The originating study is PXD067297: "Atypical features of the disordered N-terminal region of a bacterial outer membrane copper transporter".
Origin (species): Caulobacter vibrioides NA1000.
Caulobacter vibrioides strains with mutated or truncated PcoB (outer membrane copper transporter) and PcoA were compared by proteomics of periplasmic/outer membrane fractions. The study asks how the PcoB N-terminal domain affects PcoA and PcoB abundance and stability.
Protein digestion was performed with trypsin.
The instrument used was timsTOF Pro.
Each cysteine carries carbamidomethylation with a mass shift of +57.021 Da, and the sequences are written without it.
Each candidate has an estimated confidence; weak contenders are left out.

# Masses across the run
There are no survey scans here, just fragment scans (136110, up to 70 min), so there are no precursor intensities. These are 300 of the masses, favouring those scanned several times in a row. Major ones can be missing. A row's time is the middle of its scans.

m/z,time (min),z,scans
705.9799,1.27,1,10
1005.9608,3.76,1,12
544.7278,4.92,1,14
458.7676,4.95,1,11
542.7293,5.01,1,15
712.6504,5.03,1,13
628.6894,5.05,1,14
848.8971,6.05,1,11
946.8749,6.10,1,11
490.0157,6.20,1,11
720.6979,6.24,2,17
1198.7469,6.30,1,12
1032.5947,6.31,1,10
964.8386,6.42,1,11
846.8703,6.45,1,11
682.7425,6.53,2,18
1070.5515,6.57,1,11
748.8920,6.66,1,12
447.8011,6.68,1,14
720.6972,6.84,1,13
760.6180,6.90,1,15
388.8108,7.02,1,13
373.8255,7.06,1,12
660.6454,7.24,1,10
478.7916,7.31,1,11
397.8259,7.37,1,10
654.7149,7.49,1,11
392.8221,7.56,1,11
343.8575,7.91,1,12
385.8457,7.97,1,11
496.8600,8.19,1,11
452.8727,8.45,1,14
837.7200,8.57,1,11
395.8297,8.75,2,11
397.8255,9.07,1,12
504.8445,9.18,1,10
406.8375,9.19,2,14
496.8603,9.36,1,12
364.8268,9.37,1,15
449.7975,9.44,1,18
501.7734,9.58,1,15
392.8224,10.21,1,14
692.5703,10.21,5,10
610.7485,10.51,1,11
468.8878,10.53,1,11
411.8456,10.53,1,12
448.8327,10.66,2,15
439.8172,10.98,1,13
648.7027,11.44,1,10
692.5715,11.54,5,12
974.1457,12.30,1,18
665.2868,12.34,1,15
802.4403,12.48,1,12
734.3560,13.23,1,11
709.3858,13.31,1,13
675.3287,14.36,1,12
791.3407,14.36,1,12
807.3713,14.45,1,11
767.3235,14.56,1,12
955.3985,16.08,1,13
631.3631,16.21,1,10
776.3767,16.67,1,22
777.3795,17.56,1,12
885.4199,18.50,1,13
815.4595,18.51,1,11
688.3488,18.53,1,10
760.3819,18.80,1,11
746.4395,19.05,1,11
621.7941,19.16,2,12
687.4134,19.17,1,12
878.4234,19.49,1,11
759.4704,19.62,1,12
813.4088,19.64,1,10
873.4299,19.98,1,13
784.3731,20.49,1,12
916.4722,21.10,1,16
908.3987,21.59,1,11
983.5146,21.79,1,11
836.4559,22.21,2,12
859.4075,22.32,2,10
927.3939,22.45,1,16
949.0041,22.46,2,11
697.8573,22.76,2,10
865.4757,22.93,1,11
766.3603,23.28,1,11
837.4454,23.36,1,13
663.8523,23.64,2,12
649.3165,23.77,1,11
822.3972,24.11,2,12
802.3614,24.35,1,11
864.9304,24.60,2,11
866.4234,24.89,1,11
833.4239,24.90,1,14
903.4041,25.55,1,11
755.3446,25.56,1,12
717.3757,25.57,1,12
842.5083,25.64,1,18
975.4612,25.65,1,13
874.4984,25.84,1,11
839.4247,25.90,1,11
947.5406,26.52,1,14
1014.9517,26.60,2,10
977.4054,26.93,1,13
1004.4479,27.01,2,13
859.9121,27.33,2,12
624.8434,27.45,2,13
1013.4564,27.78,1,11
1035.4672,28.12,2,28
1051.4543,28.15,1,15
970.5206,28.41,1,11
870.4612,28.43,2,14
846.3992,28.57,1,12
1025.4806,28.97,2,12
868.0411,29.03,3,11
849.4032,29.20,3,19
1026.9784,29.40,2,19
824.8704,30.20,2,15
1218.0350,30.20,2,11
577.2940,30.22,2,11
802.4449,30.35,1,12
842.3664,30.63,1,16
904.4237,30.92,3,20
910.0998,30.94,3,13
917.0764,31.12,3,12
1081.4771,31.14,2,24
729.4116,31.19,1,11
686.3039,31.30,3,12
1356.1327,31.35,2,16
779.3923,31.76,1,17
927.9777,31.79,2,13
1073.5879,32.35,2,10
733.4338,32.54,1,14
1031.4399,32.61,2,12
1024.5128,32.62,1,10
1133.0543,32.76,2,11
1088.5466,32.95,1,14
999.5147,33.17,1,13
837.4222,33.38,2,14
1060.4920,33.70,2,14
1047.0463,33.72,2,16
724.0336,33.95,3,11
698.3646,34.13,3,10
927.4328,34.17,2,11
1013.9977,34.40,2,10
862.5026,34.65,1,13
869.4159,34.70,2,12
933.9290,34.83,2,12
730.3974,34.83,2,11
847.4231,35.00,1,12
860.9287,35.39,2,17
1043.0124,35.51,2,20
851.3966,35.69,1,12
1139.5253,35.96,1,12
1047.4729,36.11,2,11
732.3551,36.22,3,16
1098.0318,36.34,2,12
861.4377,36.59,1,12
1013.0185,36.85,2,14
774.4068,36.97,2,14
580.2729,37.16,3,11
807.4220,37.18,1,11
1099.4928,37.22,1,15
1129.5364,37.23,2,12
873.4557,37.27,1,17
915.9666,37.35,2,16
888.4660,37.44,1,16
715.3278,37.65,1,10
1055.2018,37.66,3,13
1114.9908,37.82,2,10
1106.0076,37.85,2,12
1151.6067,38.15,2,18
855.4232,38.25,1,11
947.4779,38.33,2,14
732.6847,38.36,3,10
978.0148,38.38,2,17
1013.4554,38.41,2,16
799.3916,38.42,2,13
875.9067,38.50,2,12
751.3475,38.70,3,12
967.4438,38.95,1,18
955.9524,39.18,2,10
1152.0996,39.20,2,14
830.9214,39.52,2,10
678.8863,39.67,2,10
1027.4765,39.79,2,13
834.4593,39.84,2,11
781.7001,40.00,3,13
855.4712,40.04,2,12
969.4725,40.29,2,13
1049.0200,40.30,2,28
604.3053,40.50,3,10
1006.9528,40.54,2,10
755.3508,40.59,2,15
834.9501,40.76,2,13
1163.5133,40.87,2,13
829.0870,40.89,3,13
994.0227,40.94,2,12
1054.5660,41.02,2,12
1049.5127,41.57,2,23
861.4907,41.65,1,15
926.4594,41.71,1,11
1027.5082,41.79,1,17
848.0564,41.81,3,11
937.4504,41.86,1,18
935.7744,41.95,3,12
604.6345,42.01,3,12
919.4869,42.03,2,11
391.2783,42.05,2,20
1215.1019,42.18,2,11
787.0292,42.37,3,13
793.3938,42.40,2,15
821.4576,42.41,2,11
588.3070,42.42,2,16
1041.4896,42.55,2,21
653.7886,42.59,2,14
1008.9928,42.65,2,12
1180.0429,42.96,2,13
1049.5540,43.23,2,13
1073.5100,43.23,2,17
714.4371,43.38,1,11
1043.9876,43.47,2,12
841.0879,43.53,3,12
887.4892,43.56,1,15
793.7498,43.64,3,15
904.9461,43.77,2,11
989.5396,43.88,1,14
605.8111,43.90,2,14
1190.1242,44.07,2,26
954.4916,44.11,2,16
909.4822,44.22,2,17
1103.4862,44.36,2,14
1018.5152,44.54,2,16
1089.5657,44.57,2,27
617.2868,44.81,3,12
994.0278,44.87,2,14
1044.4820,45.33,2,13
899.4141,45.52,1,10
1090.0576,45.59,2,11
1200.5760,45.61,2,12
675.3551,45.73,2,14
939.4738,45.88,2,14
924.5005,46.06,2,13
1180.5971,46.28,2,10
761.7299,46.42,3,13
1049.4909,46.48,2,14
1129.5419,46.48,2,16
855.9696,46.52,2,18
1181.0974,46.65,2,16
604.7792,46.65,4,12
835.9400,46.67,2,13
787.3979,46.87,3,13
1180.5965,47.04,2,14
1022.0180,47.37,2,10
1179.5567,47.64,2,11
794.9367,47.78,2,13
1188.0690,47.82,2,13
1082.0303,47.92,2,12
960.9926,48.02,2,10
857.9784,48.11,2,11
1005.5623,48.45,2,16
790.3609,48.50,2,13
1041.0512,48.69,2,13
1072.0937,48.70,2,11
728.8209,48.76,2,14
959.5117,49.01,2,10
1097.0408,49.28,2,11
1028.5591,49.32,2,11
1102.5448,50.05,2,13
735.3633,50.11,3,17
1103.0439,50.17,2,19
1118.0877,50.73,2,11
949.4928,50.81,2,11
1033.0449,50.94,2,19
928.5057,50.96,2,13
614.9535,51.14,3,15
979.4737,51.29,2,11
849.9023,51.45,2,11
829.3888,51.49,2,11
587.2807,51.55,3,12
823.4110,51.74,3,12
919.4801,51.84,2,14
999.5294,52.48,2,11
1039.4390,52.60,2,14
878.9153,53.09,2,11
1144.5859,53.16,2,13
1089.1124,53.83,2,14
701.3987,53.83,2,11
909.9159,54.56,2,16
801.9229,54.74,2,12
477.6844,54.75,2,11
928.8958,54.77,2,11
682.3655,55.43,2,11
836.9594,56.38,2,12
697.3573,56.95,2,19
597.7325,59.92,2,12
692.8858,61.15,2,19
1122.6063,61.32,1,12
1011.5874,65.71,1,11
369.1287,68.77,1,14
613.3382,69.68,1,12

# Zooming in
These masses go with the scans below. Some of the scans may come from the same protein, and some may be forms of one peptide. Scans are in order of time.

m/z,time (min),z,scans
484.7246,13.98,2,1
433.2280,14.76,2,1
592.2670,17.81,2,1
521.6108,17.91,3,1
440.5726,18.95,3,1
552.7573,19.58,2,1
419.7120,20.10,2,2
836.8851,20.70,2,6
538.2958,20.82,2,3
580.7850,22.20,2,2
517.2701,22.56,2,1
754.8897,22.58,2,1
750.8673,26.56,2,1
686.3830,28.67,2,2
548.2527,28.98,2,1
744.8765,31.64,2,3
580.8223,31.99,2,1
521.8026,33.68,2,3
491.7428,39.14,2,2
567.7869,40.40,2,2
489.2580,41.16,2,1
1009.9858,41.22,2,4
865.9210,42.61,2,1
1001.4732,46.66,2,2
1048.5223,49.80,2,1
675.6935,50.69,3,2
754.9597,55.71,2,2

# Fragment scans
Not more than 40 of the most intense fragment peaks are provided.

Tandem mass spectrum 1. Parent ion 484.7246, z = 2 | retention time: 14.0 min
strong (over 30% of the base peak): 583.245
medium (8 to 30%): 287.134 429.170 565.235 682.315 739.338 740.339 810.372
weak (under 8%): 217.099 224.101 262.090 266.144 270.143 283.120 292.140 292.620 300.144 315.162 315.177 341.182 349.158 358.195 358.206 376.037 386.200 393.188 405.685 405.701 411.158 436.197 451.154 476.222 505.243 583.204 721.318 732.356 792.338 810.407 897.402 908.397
Sequence: ASAGVPGHGSE (almost certain)
Source protein: Type-5 uracil-DNA glycosylase (CCNA_01618, A0A0H3C7W0)
Labelled peaks:
mz,ion
429.17,y4
583.25,y6
682.32,y7
739.34,y8
810.37,y9
405.69,y9^2+
897.40,y10
287.13,b4
386.20,b5
411.16,y4-H2O
565.24,y6-H2O
283.12,y6-H2O^2+
721.32,y8-H2O
358.21,a5
292.14,internal PGH
315.16,internal SAGV
349.16,internal PGHG

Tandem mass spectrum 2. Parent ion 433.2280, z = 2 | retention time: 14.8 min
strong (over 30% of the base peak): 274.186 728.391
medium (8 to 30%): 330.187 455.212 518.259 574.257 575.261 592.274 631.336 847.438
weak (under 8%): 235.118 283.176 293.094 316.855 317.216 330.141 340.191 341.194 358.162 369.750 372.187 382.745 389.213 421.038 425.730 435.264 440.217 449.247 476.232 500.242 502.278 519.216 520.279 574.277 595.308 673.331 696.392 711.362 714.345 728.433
Sequence: HPIEDVR (almost certain)
Source protein: Exodeoxyribonuclease III (CCNA_02090, A0A0H3C856)
Labelled peaks:
mz,ion
274.19,y2
389.21,y3
518.26,y4
631.34,y5
728.39,y6
235.12,b2
592.27,b5
372.19,y3-NH3
500.24,y4-H2O
711.36,y6-NH3
574.26,b5-H2O
673.33,b6-H2O
358.16,internal IED
455.21,internal PIED

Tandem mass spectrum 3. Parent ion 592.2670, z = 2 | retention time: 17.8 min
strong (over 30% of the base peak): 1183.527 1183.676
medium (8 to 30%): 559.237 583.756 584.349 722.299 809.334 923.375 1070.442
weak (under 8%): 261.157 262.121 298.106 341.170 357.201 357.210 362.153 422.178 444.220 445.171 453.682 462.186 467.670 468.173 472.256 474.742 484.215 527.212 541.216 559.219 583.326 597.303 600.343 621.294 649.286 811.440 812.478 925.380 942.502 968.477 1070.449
Sequence: IFNSYHCSR (almost certain)
Source protein: Type-5 uracil-DNA glycosylase (CCNA_01618, A0A0H3C7W0)
Labelled peaks:
mz,ion
422.18,y3
559.24,y4
722.30,y5
809.33,y6
923.38,y7
462.19,y7^2+
1070.45,y8
261.16,b2
453.68,y7-NH3^2+
527.21,y8-NH3^2+
444.22,b4-H2O
583.76,p-NH3^2+
1183.53,p

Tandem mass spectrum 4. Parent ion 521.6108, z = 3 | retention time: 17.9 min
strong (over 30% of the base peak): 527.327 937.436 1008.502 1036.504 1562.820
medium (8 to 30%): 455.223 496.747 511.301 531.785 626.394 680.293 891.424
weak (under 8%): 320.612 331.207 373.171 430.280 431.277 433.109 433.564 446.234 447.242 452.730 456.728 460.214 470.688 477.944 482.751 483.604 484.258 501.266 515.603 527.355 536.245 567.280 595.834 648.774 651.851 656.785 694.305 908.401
Sequence: DKEKPSDHVPVVGR (highly likely)
Source protein: Exodeoxyribonuclease III (CCNA_02090, A0A0H3C856)
Labelled peaks:
mz,ion
331.21,y3
430.28,y4
527.33,y5
626.39,y6
531.79,y10^2+
595.83,y11^2+
373.17,b3
501.27,b4
937.44,b8
1036.50,b9
567.28,b10^2+
460.21,b8-H2O^2+
1008.50,a9
515.60,p-H2O^3+
1562.82,p
536.25,internal PSDHV

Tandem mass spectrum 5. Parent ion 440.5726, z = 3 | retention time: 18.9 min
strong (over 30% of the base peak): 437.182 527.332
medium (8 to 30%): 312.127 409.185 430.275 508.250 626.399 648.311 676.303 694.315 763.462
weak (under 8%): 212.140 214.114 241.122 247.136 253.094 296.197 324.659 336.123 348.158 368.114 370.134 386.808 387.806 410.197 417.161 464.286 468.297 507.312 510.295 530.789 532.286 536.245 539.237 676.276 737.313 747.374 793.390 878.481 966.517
Compared with scan 4, the neutral mass is about 243.11 Da lighter. The peaks in common include scan 4's y4, y5 and y6. Moved by the same mass: that scan's b8 to 694.32 (b6 here), b9 to 793.39 (b7 here).
Sequence: EKPSDHVPVVGR (highly likely)
Source protein: Exodeoxyribonuclease III (CCNA_02090, A0A0H3C856)
Labelled peaks:
mz,ion
430.28,y4
527.33,y5
626.40,y6
763.46,y7
878.48,y8
694.32,b6
793.39,b7
510.30,y5-NH3
241.12,b2-NH3
539.24,b5-H2O
676.30,b6-H2O
253.09,internal DH
296.20,internal VPV
437.18,internal PSDH
536.25,internal PSDHV

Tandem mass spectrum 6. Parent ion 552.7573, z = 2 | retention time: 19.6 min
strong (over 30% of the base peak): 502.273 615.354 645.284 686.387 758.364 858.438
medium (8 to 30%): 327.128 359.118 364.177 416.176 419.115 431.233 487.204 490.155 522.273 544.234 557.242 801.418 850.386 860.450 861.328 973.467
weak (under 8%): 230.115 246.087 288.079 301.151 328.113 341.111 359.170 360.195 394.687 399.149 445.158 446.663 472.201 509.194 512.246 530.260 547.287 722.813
Sequence: MDGDAIAANAR (almost certain)
Source protein: Acyl-CoA hydrolase (CCNA_00190, A0A0H3C666)
Labelled peaks:
mz,ion
360.20,y3
431.23,y4
502.27,y5
615.35,y6
686.39,y7
801.42,y8
858.44,y9
973.47,y10
419.12,b4
490.16,b5
544.23,p-NH3^2+
288.08,internal DGD
359.12,internal DGDA

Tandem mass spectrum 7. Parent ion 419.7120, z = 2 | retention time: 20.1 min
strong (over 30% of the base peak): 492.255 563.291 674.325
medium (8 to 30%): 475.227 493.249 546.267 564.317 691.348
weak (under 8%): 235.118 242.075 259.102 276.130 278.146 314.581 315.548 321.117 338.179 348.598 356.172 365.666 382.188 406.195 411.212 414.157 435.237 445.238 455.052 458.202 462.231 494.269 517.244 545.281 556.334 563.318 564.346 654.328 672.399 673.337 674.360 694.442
Sequence: FQAGPYR (almost certain)
Source protein: Type-5 uracil-DNA glycosylase (CCNA_01618, A0A0H3C7W0)
Labelled peaks:
mz,ion
338.18,y2
435.24,y3
492.26,y4
563.29,y5
691.35,y6
276.13,b2
475.23,y4-NH3
546.27,y5-NH3
674.33,y6-NH3
259.10,b2-NH3

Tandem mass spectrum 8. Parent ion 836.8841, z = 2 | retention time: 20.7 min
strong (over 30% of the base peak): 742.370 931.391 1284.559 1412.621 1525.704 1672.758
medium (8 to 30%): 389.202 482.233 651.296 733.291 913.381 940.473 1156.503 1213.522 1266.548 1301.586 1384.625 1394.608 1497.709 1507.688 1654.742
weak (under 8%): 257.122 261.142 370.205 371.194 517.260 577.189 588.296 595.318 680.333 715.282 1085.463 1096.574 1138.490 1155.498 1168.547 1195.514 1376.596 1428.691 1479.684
Sequence: unassigned

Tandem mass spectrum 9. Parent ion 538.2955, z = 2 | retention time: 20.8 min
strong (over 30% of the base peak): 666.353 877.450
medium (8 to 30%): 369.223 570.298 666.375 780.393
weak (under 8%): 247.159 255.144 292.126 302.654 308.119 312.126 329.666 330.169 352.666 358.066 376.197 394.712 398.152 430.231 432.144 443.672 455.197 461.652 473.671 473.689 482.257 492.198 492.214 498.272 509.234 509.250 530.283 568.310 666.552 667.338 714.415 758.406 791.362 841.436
Sequence: VVPNPAEPPR (almost certain)
Source protein: Type-5 uracil-DNA glycosylase (CCNA_01618, A0A0H3C7W0)
Labelled peaks:
mz,ion
369.22,y3
666.35,y6
780.39,y7
877.45,y8
255.14,y2-NH3
509.23,internal PNPAE

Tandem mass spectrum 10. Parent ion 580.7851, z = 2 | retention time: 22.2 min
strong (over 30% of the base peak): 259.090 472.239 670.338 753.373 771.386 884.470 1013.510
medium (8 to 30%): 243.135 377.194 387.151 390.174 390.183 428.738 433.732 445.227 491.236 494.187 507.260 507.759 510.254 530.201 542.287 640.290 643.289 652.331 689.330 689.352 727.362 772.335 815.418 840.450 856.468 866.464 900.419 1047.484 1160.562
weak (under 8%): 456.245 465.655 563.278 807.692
Sequence: LKDDPTTLEE (almost certain)
Source protein: RNA polymerase sigma factor RpoH (rpoH, B8H3C3)
Labelled peaks:
mz,ion
390.18,y3
491.24,y4
689.33,y6
1047.48,y9
472.24,b4
670.34,b6
771.39,b7
884.47,b8
1013.51,b9
507.26,b9^2+
259.09,y2-H2O
652.33,b6-H2O
753.37,b7-H2O
377.19,b7-H2O^2+
866.46,b8-H2O
433.73,b8-H2O^2+
1160.56,p
243.14,internal LE
445.23,internal TTLE
507.76,b9^2+ isotope

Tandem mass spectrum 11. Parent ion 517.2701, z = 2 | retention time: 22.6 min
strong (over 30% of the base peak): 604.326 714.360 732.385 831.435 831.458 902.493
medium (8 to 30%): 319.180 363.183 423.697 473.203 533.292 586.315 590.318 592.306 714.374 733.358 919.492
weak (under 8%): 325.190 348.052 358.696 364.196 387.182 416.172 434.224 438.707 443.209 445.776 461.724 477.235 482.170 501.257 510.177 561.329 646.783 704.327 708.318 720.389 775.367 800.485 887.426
Sequence: MAVQAGLTDK (almost certain)
Source protein: LysR-family transcriptional regulator (CCNA_03811, A0A0H3CCL0)
Labelled peaks:
mz,ion
363.18,y3
533.29,y5
604.33,y6
732.39,y7
831.46,y8
902.49,y9
501.26,b5
887.43,b9
586.32,y6-H2O
714.37,y7-H2O

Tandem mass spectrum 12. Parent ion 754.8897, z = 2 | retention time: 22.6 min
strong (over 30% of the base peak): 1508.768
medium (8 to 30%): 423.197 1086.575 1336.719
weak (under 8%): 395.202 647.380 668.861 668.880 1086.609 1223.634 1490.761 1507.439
Sequence: GDLHPDQVSQIATK (highly likely)
Source protein: RNA polymerase sigma factor RpoH (rpoH, B8H3C3)
Labelled peaks:
mz,ion
1086.58,y10
1223.63,y11
1336.72,y12
668.86,y12^2+
423.20,b4
395.20,a4
1508.77,p

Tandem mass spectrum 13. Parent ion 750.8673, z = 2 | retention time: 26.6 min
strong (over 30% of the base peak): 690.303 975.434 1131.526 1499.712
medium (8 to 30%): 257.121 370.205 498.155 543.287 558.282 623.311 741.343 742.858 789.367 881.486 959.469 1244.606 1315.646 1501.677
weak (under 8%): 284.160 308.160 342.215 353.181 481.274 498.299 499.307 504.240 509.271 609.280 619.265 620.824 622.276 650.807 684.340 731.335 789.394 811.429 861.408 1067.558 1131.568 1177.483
Sequence: GQALGVDAVADEEAR (almost certain)
Source protein: 3-isopropylmalate dehydratase large subunit (leuC, B8GY66)
Labelled peaks:
mz,ion
504.24,y4
619.27,y5
690.30,y6
789.37,y7
975.43,y9
1131.53,y11
1244.61,y12
1315.65,y13
257.12,b3
370.21,b4
811.43,b9
353.18,b4-NH3
509.27,b6-NH3
623.31,b7-H2O
342.22,a4

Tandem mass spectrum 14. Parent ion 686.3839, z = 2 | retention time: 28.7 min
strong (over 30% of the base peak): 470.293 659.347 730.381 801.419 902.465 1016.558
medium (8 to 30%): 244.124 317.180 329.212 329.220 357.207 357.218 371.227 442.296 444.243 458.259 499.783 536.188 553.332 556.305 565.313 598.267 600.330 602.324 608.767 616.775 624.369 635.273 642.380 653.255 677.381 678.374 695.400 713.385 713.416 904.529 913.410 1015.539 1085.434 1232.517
Sequence: SGVILTAAGQEAVR (highly likely)
Source protein: LysR-family transcriptional regulator (CCNA_03811, A0A0H3CCL0)
Labelled peaks:
mz,ion
602.32,y5
659.35,y6
730.38,y7
801.42,y8
902.47,y9
1015.54,y10
470.29,b5
642.38,b7
713.42,b8
556.31,y11-NH3^2+
553.33,b6-H2O
624.37,b7-H2O
695.40,b8-H2O
677.38,p-H2O^2+

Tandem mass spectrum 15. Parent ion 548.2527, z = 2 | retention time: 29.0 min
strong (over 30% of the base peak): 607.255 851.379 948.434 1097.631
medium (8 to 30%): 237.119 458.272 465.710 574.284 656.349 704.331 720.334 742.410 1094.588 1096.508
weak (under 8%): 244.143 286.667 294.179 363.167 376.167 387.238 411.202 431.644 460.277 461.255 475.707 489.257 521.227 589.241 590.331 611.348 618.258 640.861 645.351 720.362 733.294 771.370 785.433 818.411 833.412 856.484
Sequence: FPMLSKDEE (almost certain)
Source protein: RNA polymerase sigma factor RpoH (rpoH, B8H3C3)
Labelled peaks:
mz,ion
607.26,y5
720.33,y6
851.38,y7
376.17,b3
489.26,b4
948.43,b8
589.24,y5-H2O
465.71,y8-H2O^2+
461.26,a4

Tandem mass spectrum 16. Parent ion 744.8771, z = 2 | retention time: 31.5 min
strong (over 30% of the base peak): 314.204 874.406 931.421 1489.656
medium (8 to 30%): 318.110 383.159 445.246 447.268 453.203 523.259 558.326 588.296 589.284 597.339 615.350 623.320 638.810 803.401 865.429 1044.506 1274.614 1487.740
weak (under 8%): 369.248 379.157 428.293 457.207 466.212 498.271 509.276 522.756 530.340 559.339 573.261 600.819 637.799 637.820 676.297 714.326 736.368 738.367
Sequence: TLVMLGPTGGQGSDR (highly likely)
Source protein: Acetyltransferase (CCNA_02292, A0A0H3CA20)
Labelled peaks:
mz,ion
676.30,y7
874.41,y9
931.42,y10
466.21,y10^2+
1044.51,y11
522.76,y11^2+
1274.61,y13
314.20,b3
445.25,b4
558.33,b5
615.35,b6
457.21,y10-H2O^2+
597.34,b6-H2O
736.37,p-NH3^2+
523.26,y11^2+ isotope

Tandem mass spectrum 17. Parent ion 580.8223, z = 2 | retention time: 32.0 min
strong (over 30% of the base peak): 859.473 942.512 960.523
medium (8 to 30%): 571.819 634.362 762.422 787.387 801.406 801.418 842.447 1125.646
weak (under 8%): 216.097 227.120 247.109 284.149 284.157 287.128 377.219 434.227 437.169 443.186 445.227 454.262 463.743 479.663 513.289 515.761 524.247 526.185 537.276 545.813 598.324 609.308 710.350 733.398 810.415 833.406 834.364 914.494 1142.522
Sequence: VTTPQAFAGLR (almost certain)
Source protein: 3-isopropylmalate dehydratase large subunit (leuC, B8GY66)
Labelled peaks:
mz,ion
634.36,y6
762.42,y7
859.47,y8
960.52,y9
598.32,b6
842.45,y8-NH3
942.51,y9-H2O
284.16,b3-H2O
571.82,p-H2O^2+

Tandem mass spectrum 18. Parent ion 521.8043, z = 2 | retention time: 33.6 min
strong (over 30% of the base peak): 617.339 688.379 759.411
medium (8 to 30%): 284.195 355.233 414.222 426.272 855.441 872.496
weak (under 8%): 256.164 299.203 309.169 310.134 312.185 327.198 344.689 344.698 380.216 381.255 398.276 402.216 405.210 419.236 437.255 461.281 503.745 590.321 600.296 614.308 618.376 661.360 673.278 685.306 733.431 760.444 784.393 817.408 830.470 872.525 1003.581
Sequence: AVIAAPTPFR (almost certain)
Source protein: Exodeoxyribonuclease III (CCNA_02090, A0A0H3C856)
Labelled peaks:
mz,ion
419.24,y3
617.34,y5
309.17,y5^2+
688.38,y6
344.69,y6^2+
759.41,y7
380.22,y7^2+
872.50,y8
284.20,b3
355.23,b4
426.27,b5
402.22,y3-NH3
398.28,a5
256.16,internal IAA

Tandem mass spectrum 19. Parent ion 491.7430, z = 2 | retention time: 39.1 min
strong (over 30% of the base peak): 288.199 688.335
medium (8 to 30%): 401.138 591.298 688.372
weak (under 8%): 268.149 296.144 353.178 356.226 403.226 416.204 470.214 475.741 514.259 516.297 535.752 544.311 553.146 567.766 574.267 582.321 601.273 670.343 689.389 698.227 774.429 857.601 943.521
Sequence: FFPMGDIR (highly likely)
Source protein: 3-isopropylmalate dehydratase large subunit (leuC, B8GY66)
Labelled peaks:
mz,ion
288.20,y2
403.23,y3
591.30,y5
688.34,y6
574.27,y5-NH3
670.34,y6-H2O

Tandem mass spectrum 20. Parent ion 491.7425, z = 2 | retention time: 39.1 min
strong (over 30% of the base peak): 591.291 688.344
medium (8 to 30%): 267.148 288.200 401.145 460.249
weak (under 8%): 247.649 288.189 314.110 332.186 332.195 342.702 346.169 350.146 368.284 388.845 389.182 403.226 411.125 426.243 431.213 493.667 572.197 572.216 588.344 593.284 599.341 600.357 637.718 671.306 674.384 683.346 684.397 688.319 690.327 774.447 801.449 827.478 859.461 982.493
The same precursor as scan 19 and at about the same time. Shared peaks include scan 19's y2, y3, y5 and y6.
Sequence: FFPMGDIR (almost certain)
Source protein: 3-isopropylmalate dehydratase large subunit (leuC, B8GY66)
Labelled peaks:
mz,ion
288.20,y2
403.23,y3
460.25,y4
591.29,y5
688.34,y6
671.31,y6-NH3
267.15,a2
401.15,internal PMGD

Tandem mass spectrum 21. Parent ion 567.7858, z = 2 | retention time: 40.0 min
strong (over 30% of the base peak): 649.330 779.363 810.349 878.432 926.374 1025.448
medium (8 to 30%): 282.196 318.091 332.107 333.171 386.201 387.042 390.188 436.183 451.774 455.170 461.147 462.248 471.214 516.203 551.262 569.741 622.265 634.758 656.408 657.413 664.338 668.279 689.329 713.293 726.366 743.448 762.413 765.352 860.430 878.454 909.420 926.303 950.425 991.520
Sequence: KGLPFLSEDE (about even)
Source protein: Exodeoxyribonuclease III (CCNA_02090, A0A0H3C856), if the peptide is right
Labelled peaks:
mz,ion
656.41,b6
743.45,b7
461.15,y4-H2O

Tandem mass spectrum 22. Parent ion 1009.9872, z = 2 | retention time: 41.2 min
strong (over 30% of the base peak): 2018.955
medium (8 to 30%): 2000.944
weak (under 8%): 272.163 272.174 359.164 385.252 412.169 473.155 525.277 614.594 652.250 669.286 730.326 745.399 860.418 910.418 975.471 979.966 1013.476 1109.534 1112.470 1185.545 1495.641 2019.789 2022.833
Sequence: QDGGDPVQLSNYTCVIPR (highly likely)
Source protein: Lipoprotein (CCNA_02021, A0A0H3CAX4)
Labelled peaks:
mz,ion
272.17,y2
385.25,y3
745.40,y6
1109.53,y9
473.16,b5
669.29,b7
910.42,b9
652.25,b7-NH3
2018.96,p

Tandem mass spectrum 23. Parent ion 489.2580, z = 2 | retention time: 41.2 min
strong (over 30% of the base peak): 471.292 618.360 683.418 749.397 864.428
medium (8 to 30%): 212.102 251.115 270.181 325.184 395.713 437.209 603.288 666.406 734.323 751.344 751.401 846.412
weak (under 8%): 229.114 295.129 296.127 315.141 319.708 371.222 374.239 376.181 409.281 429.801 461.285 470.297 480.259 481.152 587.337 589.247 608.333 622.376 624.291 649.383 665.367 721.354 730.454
Sequence: LDMFPNLK (almost certain)
Source protein: Type-5 uracil-DNA glycosylase (CCNA_01618, A0A0H3C7W0)
Labelled peaks:
mz,ion
374.24,y3
471.29,y4
618.36,y5
749.40,y6
864.43,y7
846.41,y7-H2O
212.10,internal PN
325.18,internal PNL

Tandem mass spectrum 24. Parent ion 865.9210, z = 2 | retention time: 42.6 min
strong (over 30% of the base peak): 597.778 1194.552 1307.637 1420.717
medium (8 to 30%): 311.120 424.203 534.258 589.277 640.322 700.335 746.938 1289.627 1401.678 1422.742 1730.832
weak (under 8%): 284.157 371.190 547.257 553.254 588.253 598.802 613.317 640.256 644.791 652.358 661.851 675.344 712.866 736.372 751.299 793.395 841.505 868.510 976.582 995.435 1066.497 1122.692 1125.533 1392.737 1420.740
Sequence: TGRPFTGDYAGALLYE (highly likely)
Source protein: Type-5 uracil-DNA glycosylase (CCNA_01618, A0A0H3C7W0)
Labelled peaks:
mz,ion
311.12,y2
424.20,y3
1066.50,b10
1194.55,b12
597.78,b12^2+
1307.64,b13
1420.72,b14
700.34,b7-NH3
553.25,b11-H2O^2+
1289.63,b13-H2O
1730.83,p

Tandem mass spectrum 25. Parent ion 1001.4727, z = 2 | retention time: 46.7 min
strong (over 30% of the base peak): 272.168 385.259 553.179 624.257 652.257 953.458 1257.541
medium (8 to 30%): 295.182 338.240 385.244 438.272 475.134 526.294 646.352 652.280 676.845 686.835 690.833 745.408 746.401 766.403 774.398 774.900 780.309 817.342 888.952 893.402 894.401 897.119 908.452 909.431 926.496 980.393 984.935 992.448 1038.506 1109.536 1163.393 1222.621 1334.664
Compared with scan 22, this peptide measures about 17.03 Da lighter. Shared peaks include scan 22's y2, y3, y6 and y9. Shifted by that mass: that scan's b7 to 652.26, b9 to 893.40.
Sequence: [-17.0265]-QDGGDPVQLSNYTCVIPR (highly likely)
Source protein: Lipoprotein (CCNA_02021, A0A0H3CAX4)
Labelled peaks:
mz,ion
272.17,y2
385.26,y3
745.41,y6
908.45,y7
1109.54,y9
1222.62,y10
553.18,b6
652.26,b7
780.31,b8
893.40,b9
1257.54,b12
624.26,a7
992.45,p-H2O^2+
438.27,internal PVQL
894.40,b9 isotope

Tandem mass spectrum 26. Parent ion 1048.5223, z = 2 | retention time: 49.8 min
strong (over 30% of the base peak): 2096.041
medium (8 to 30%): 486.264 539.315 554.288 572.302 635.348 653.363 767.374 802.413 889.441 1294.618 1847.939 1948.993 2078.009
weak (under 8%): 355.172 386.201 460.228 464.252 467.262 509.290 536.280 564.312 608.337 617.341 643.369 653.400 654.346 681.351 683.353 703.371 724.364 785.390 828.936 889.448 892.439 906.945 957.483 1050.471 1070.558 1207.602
Sequence: AVNSLSVMSPDGGLSRYLTE (highly likely)
Source protein: RNA polymerase sigma factor RpoH (rpoH, B8H3C3)
Labelled peaks:
mz,ion
681.35,y5
1207.60,y11
1294.62,y12
572.30,b6
802.41,b8
889.45,b9
1847.94,b18
1948.99,b19
467.26,b5-H2O
554.29,b6-H2O
653.36,b7-H2O
654.35,b7-NH3
785.39,b8-NH3
2096.04,p

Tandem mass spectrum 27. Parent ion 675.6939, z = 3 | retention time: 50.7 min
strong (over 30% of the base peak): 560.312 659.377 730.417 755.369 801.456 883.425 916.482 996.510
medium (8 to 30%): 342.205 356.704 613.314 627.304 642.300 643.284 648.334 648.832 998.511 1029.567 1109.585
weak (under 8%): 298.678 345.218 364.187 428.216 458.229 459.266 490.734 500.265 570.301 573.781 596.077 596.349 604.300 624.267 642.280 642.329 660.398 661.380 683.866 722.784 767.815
Sequence: ARPDDSLQLIDAAVTNAVR (almost certain)
Source protein: Type-5 uracil-DNA glycosylase (CCNA_01618, A0A0H3C7W0)
Labelled peaks:
mz,ion
345.22,y3
459.27,y4
560.31,y5
659.38,y6
730.42,y7
801.46,y8
916.48,y9
1029.57,y10
642.28,b6
755.37,b7
883.43,b8
996.51,b9
1109.59,b10
648.33,b12^2+
356.70,y7-H2O^2+
624.27,b6-H2O
604.30,b11-NH3^2+

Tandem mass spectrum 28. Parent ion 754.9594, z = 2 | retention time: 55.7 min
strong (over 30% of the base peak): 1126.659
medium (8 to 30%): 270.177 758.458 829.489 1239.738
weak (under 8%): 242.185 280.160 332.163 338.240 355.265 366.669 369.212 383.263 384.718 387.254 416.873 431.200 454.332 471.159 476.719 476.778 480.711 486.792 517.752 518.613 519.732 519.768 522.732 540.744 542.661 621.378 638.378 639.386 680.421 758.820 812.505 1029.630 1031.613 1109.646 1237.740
Sequence: LGVIPTVAPYLLPR (highly likely)
Source protein: LysR-family transcriptional regulator (CCNA_03811, A0A0H3CCL0)
Labelled peaks:
mz,ion
758.46,y6
829.49,y7
1126.66,y10
1239.74,y11
270.18,b3
383.26,b4
680.42,b7
1237.74,b12
1109.65,y10-NH3
242.19,a3
369.21,internal PTVA

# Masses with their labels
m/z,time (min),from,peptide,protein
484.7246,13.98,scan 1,ASAGVPGHGSE,Type-5 uracil-DNA glycosylase (A0A0H3C7W0)
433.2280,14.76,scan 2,HPIEDVR,Exodeoxyribonuclease III (A0A0H3C856)
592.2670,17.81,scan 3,IFNSYHCSR,Type-5 uracil-DNA glycosylase (A0A0H3C7W0)
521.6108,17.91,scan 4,DKEKPSDHVPVVGR,Exodeoxyribonuclease III (A0A0H3C856)
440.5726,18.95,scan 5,EKPSDHVPVVGR,Exodeoxyribonuclease III (A0A0H3C856)
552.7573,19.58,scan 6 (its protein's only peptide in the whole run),MDGDAIAANAR,Acyl-CoA hydrolase (A0A0H3C666) (rests on one peptide)
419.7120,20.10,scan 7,FQAGPYR,Type-5 uracil-DNA glycosylase (A0A0H3C7W0)
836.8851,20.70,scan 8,unknown,-
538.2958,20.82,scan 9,VVPNPAEPPR,Type-5 uracil-DNA glycosylase (A0A0H3C7W0)
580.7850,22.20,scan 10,LKDDPTTLEE,rpoH
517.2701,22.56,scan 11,MAVQAGLTDK,LysR-family transcriptional regulator (A0A0H3CCL0)
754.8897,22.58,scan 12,GDLHPDQVSQIATK,rpoH
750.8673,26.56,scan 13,GQALGVDAVADEEAR,leuC
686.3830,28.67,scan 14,SGVILTAAGQEAVR,LysR-family transcriptional regulator (A0A0H3CCL0)
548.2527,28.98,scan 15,FPMLSKDEE,rpoH
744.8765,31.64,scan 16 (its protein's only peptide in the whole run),TLVMLGPTGGQGSDR,Acetyltransferase (A0A0H3CA20) (rests on one peptide)
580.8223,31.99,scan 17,VTTPQAFAGLR,leuC
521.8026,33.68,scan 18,AVIAAPTPFR,Exodeoxyribonuclease III (A0A0H3C856)
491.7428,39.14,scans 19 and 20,FFPMGDIR,leuC
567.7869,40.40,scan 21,KGLPFLSEDE (uncertain),"Exodeoxyribonuclease III (A0A0H3C856), if the peptide is right"
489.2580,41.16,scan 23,LDMFPNLK,Type-5 uracil-DNA glycosylase (A0A0H3C7W0)
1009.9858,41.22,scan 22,QDGGDPVQLSNYTCVIPR,Lipoprotein (A0A0H3CAX4)
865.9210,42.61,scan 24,TGRPFTGDYAGALLYE,Type-5 uracil-DNA glycosylase (A0A0H3C7W0)
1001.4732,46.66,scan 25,[-17.0265]-QDGGDPVQLSNYTCVIPR,Lipoprotein (A0A0H3CAX4)
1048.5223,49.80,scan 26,AVNSLSVMSPDGGLSRYLTE,rpoH
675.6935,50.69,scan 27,ARPDDSLQLIDAAVTNAVR,Type-5 uracil-DNA glycosylase (A0A0H3C7W0)
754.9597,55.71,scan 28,LGVIPTVAPYLLPR,LysR-family transcriptional regulator (A0A0H3CCL0)

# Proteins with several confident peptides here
- Scans 1, 3, 7, 9, 23, 24 and 27: 7 peptides of Type-5 uracil-DNA glycosylase (CCNA_01618, A0A0H3C7W0). These scans cover residues 11-20, 72-87, 101-119, 143-150 and 171-197 of its 225 residues.
- Scans 2, 4, 5 and 18: 4 peptides of Exodeoxyribonuclease III (CCNA_02090, A0A0H3C856). These scans cover residues 71-77, 97-106 and 246-259 of its 262 residues. Scan 21 may belong here too.
- Scans 10, 12, 15 and 26: 4 peptides of RNA polymerase sigma factor RpoH (rpoH, B8H3C3). These scans cover residues 2-21, 25-33, 151-164 and 247-256 of its 295 residues.
- Scans 11, 14 and 28: 3 peptides of LysR-family transcriptional regulator (CCNA_03811, A0A0H3CCL0). These scans cover residues 56-69, 98-111 and 249-258 of its 300 residues.
- Scans 13, 17, 19 and 20: 3 peptides of 3-isopropylmalate dehydratase large subunit (leuC, B8GY66). These scans cover residues 35-45, 69-83 and 100-107 of its 479 residues.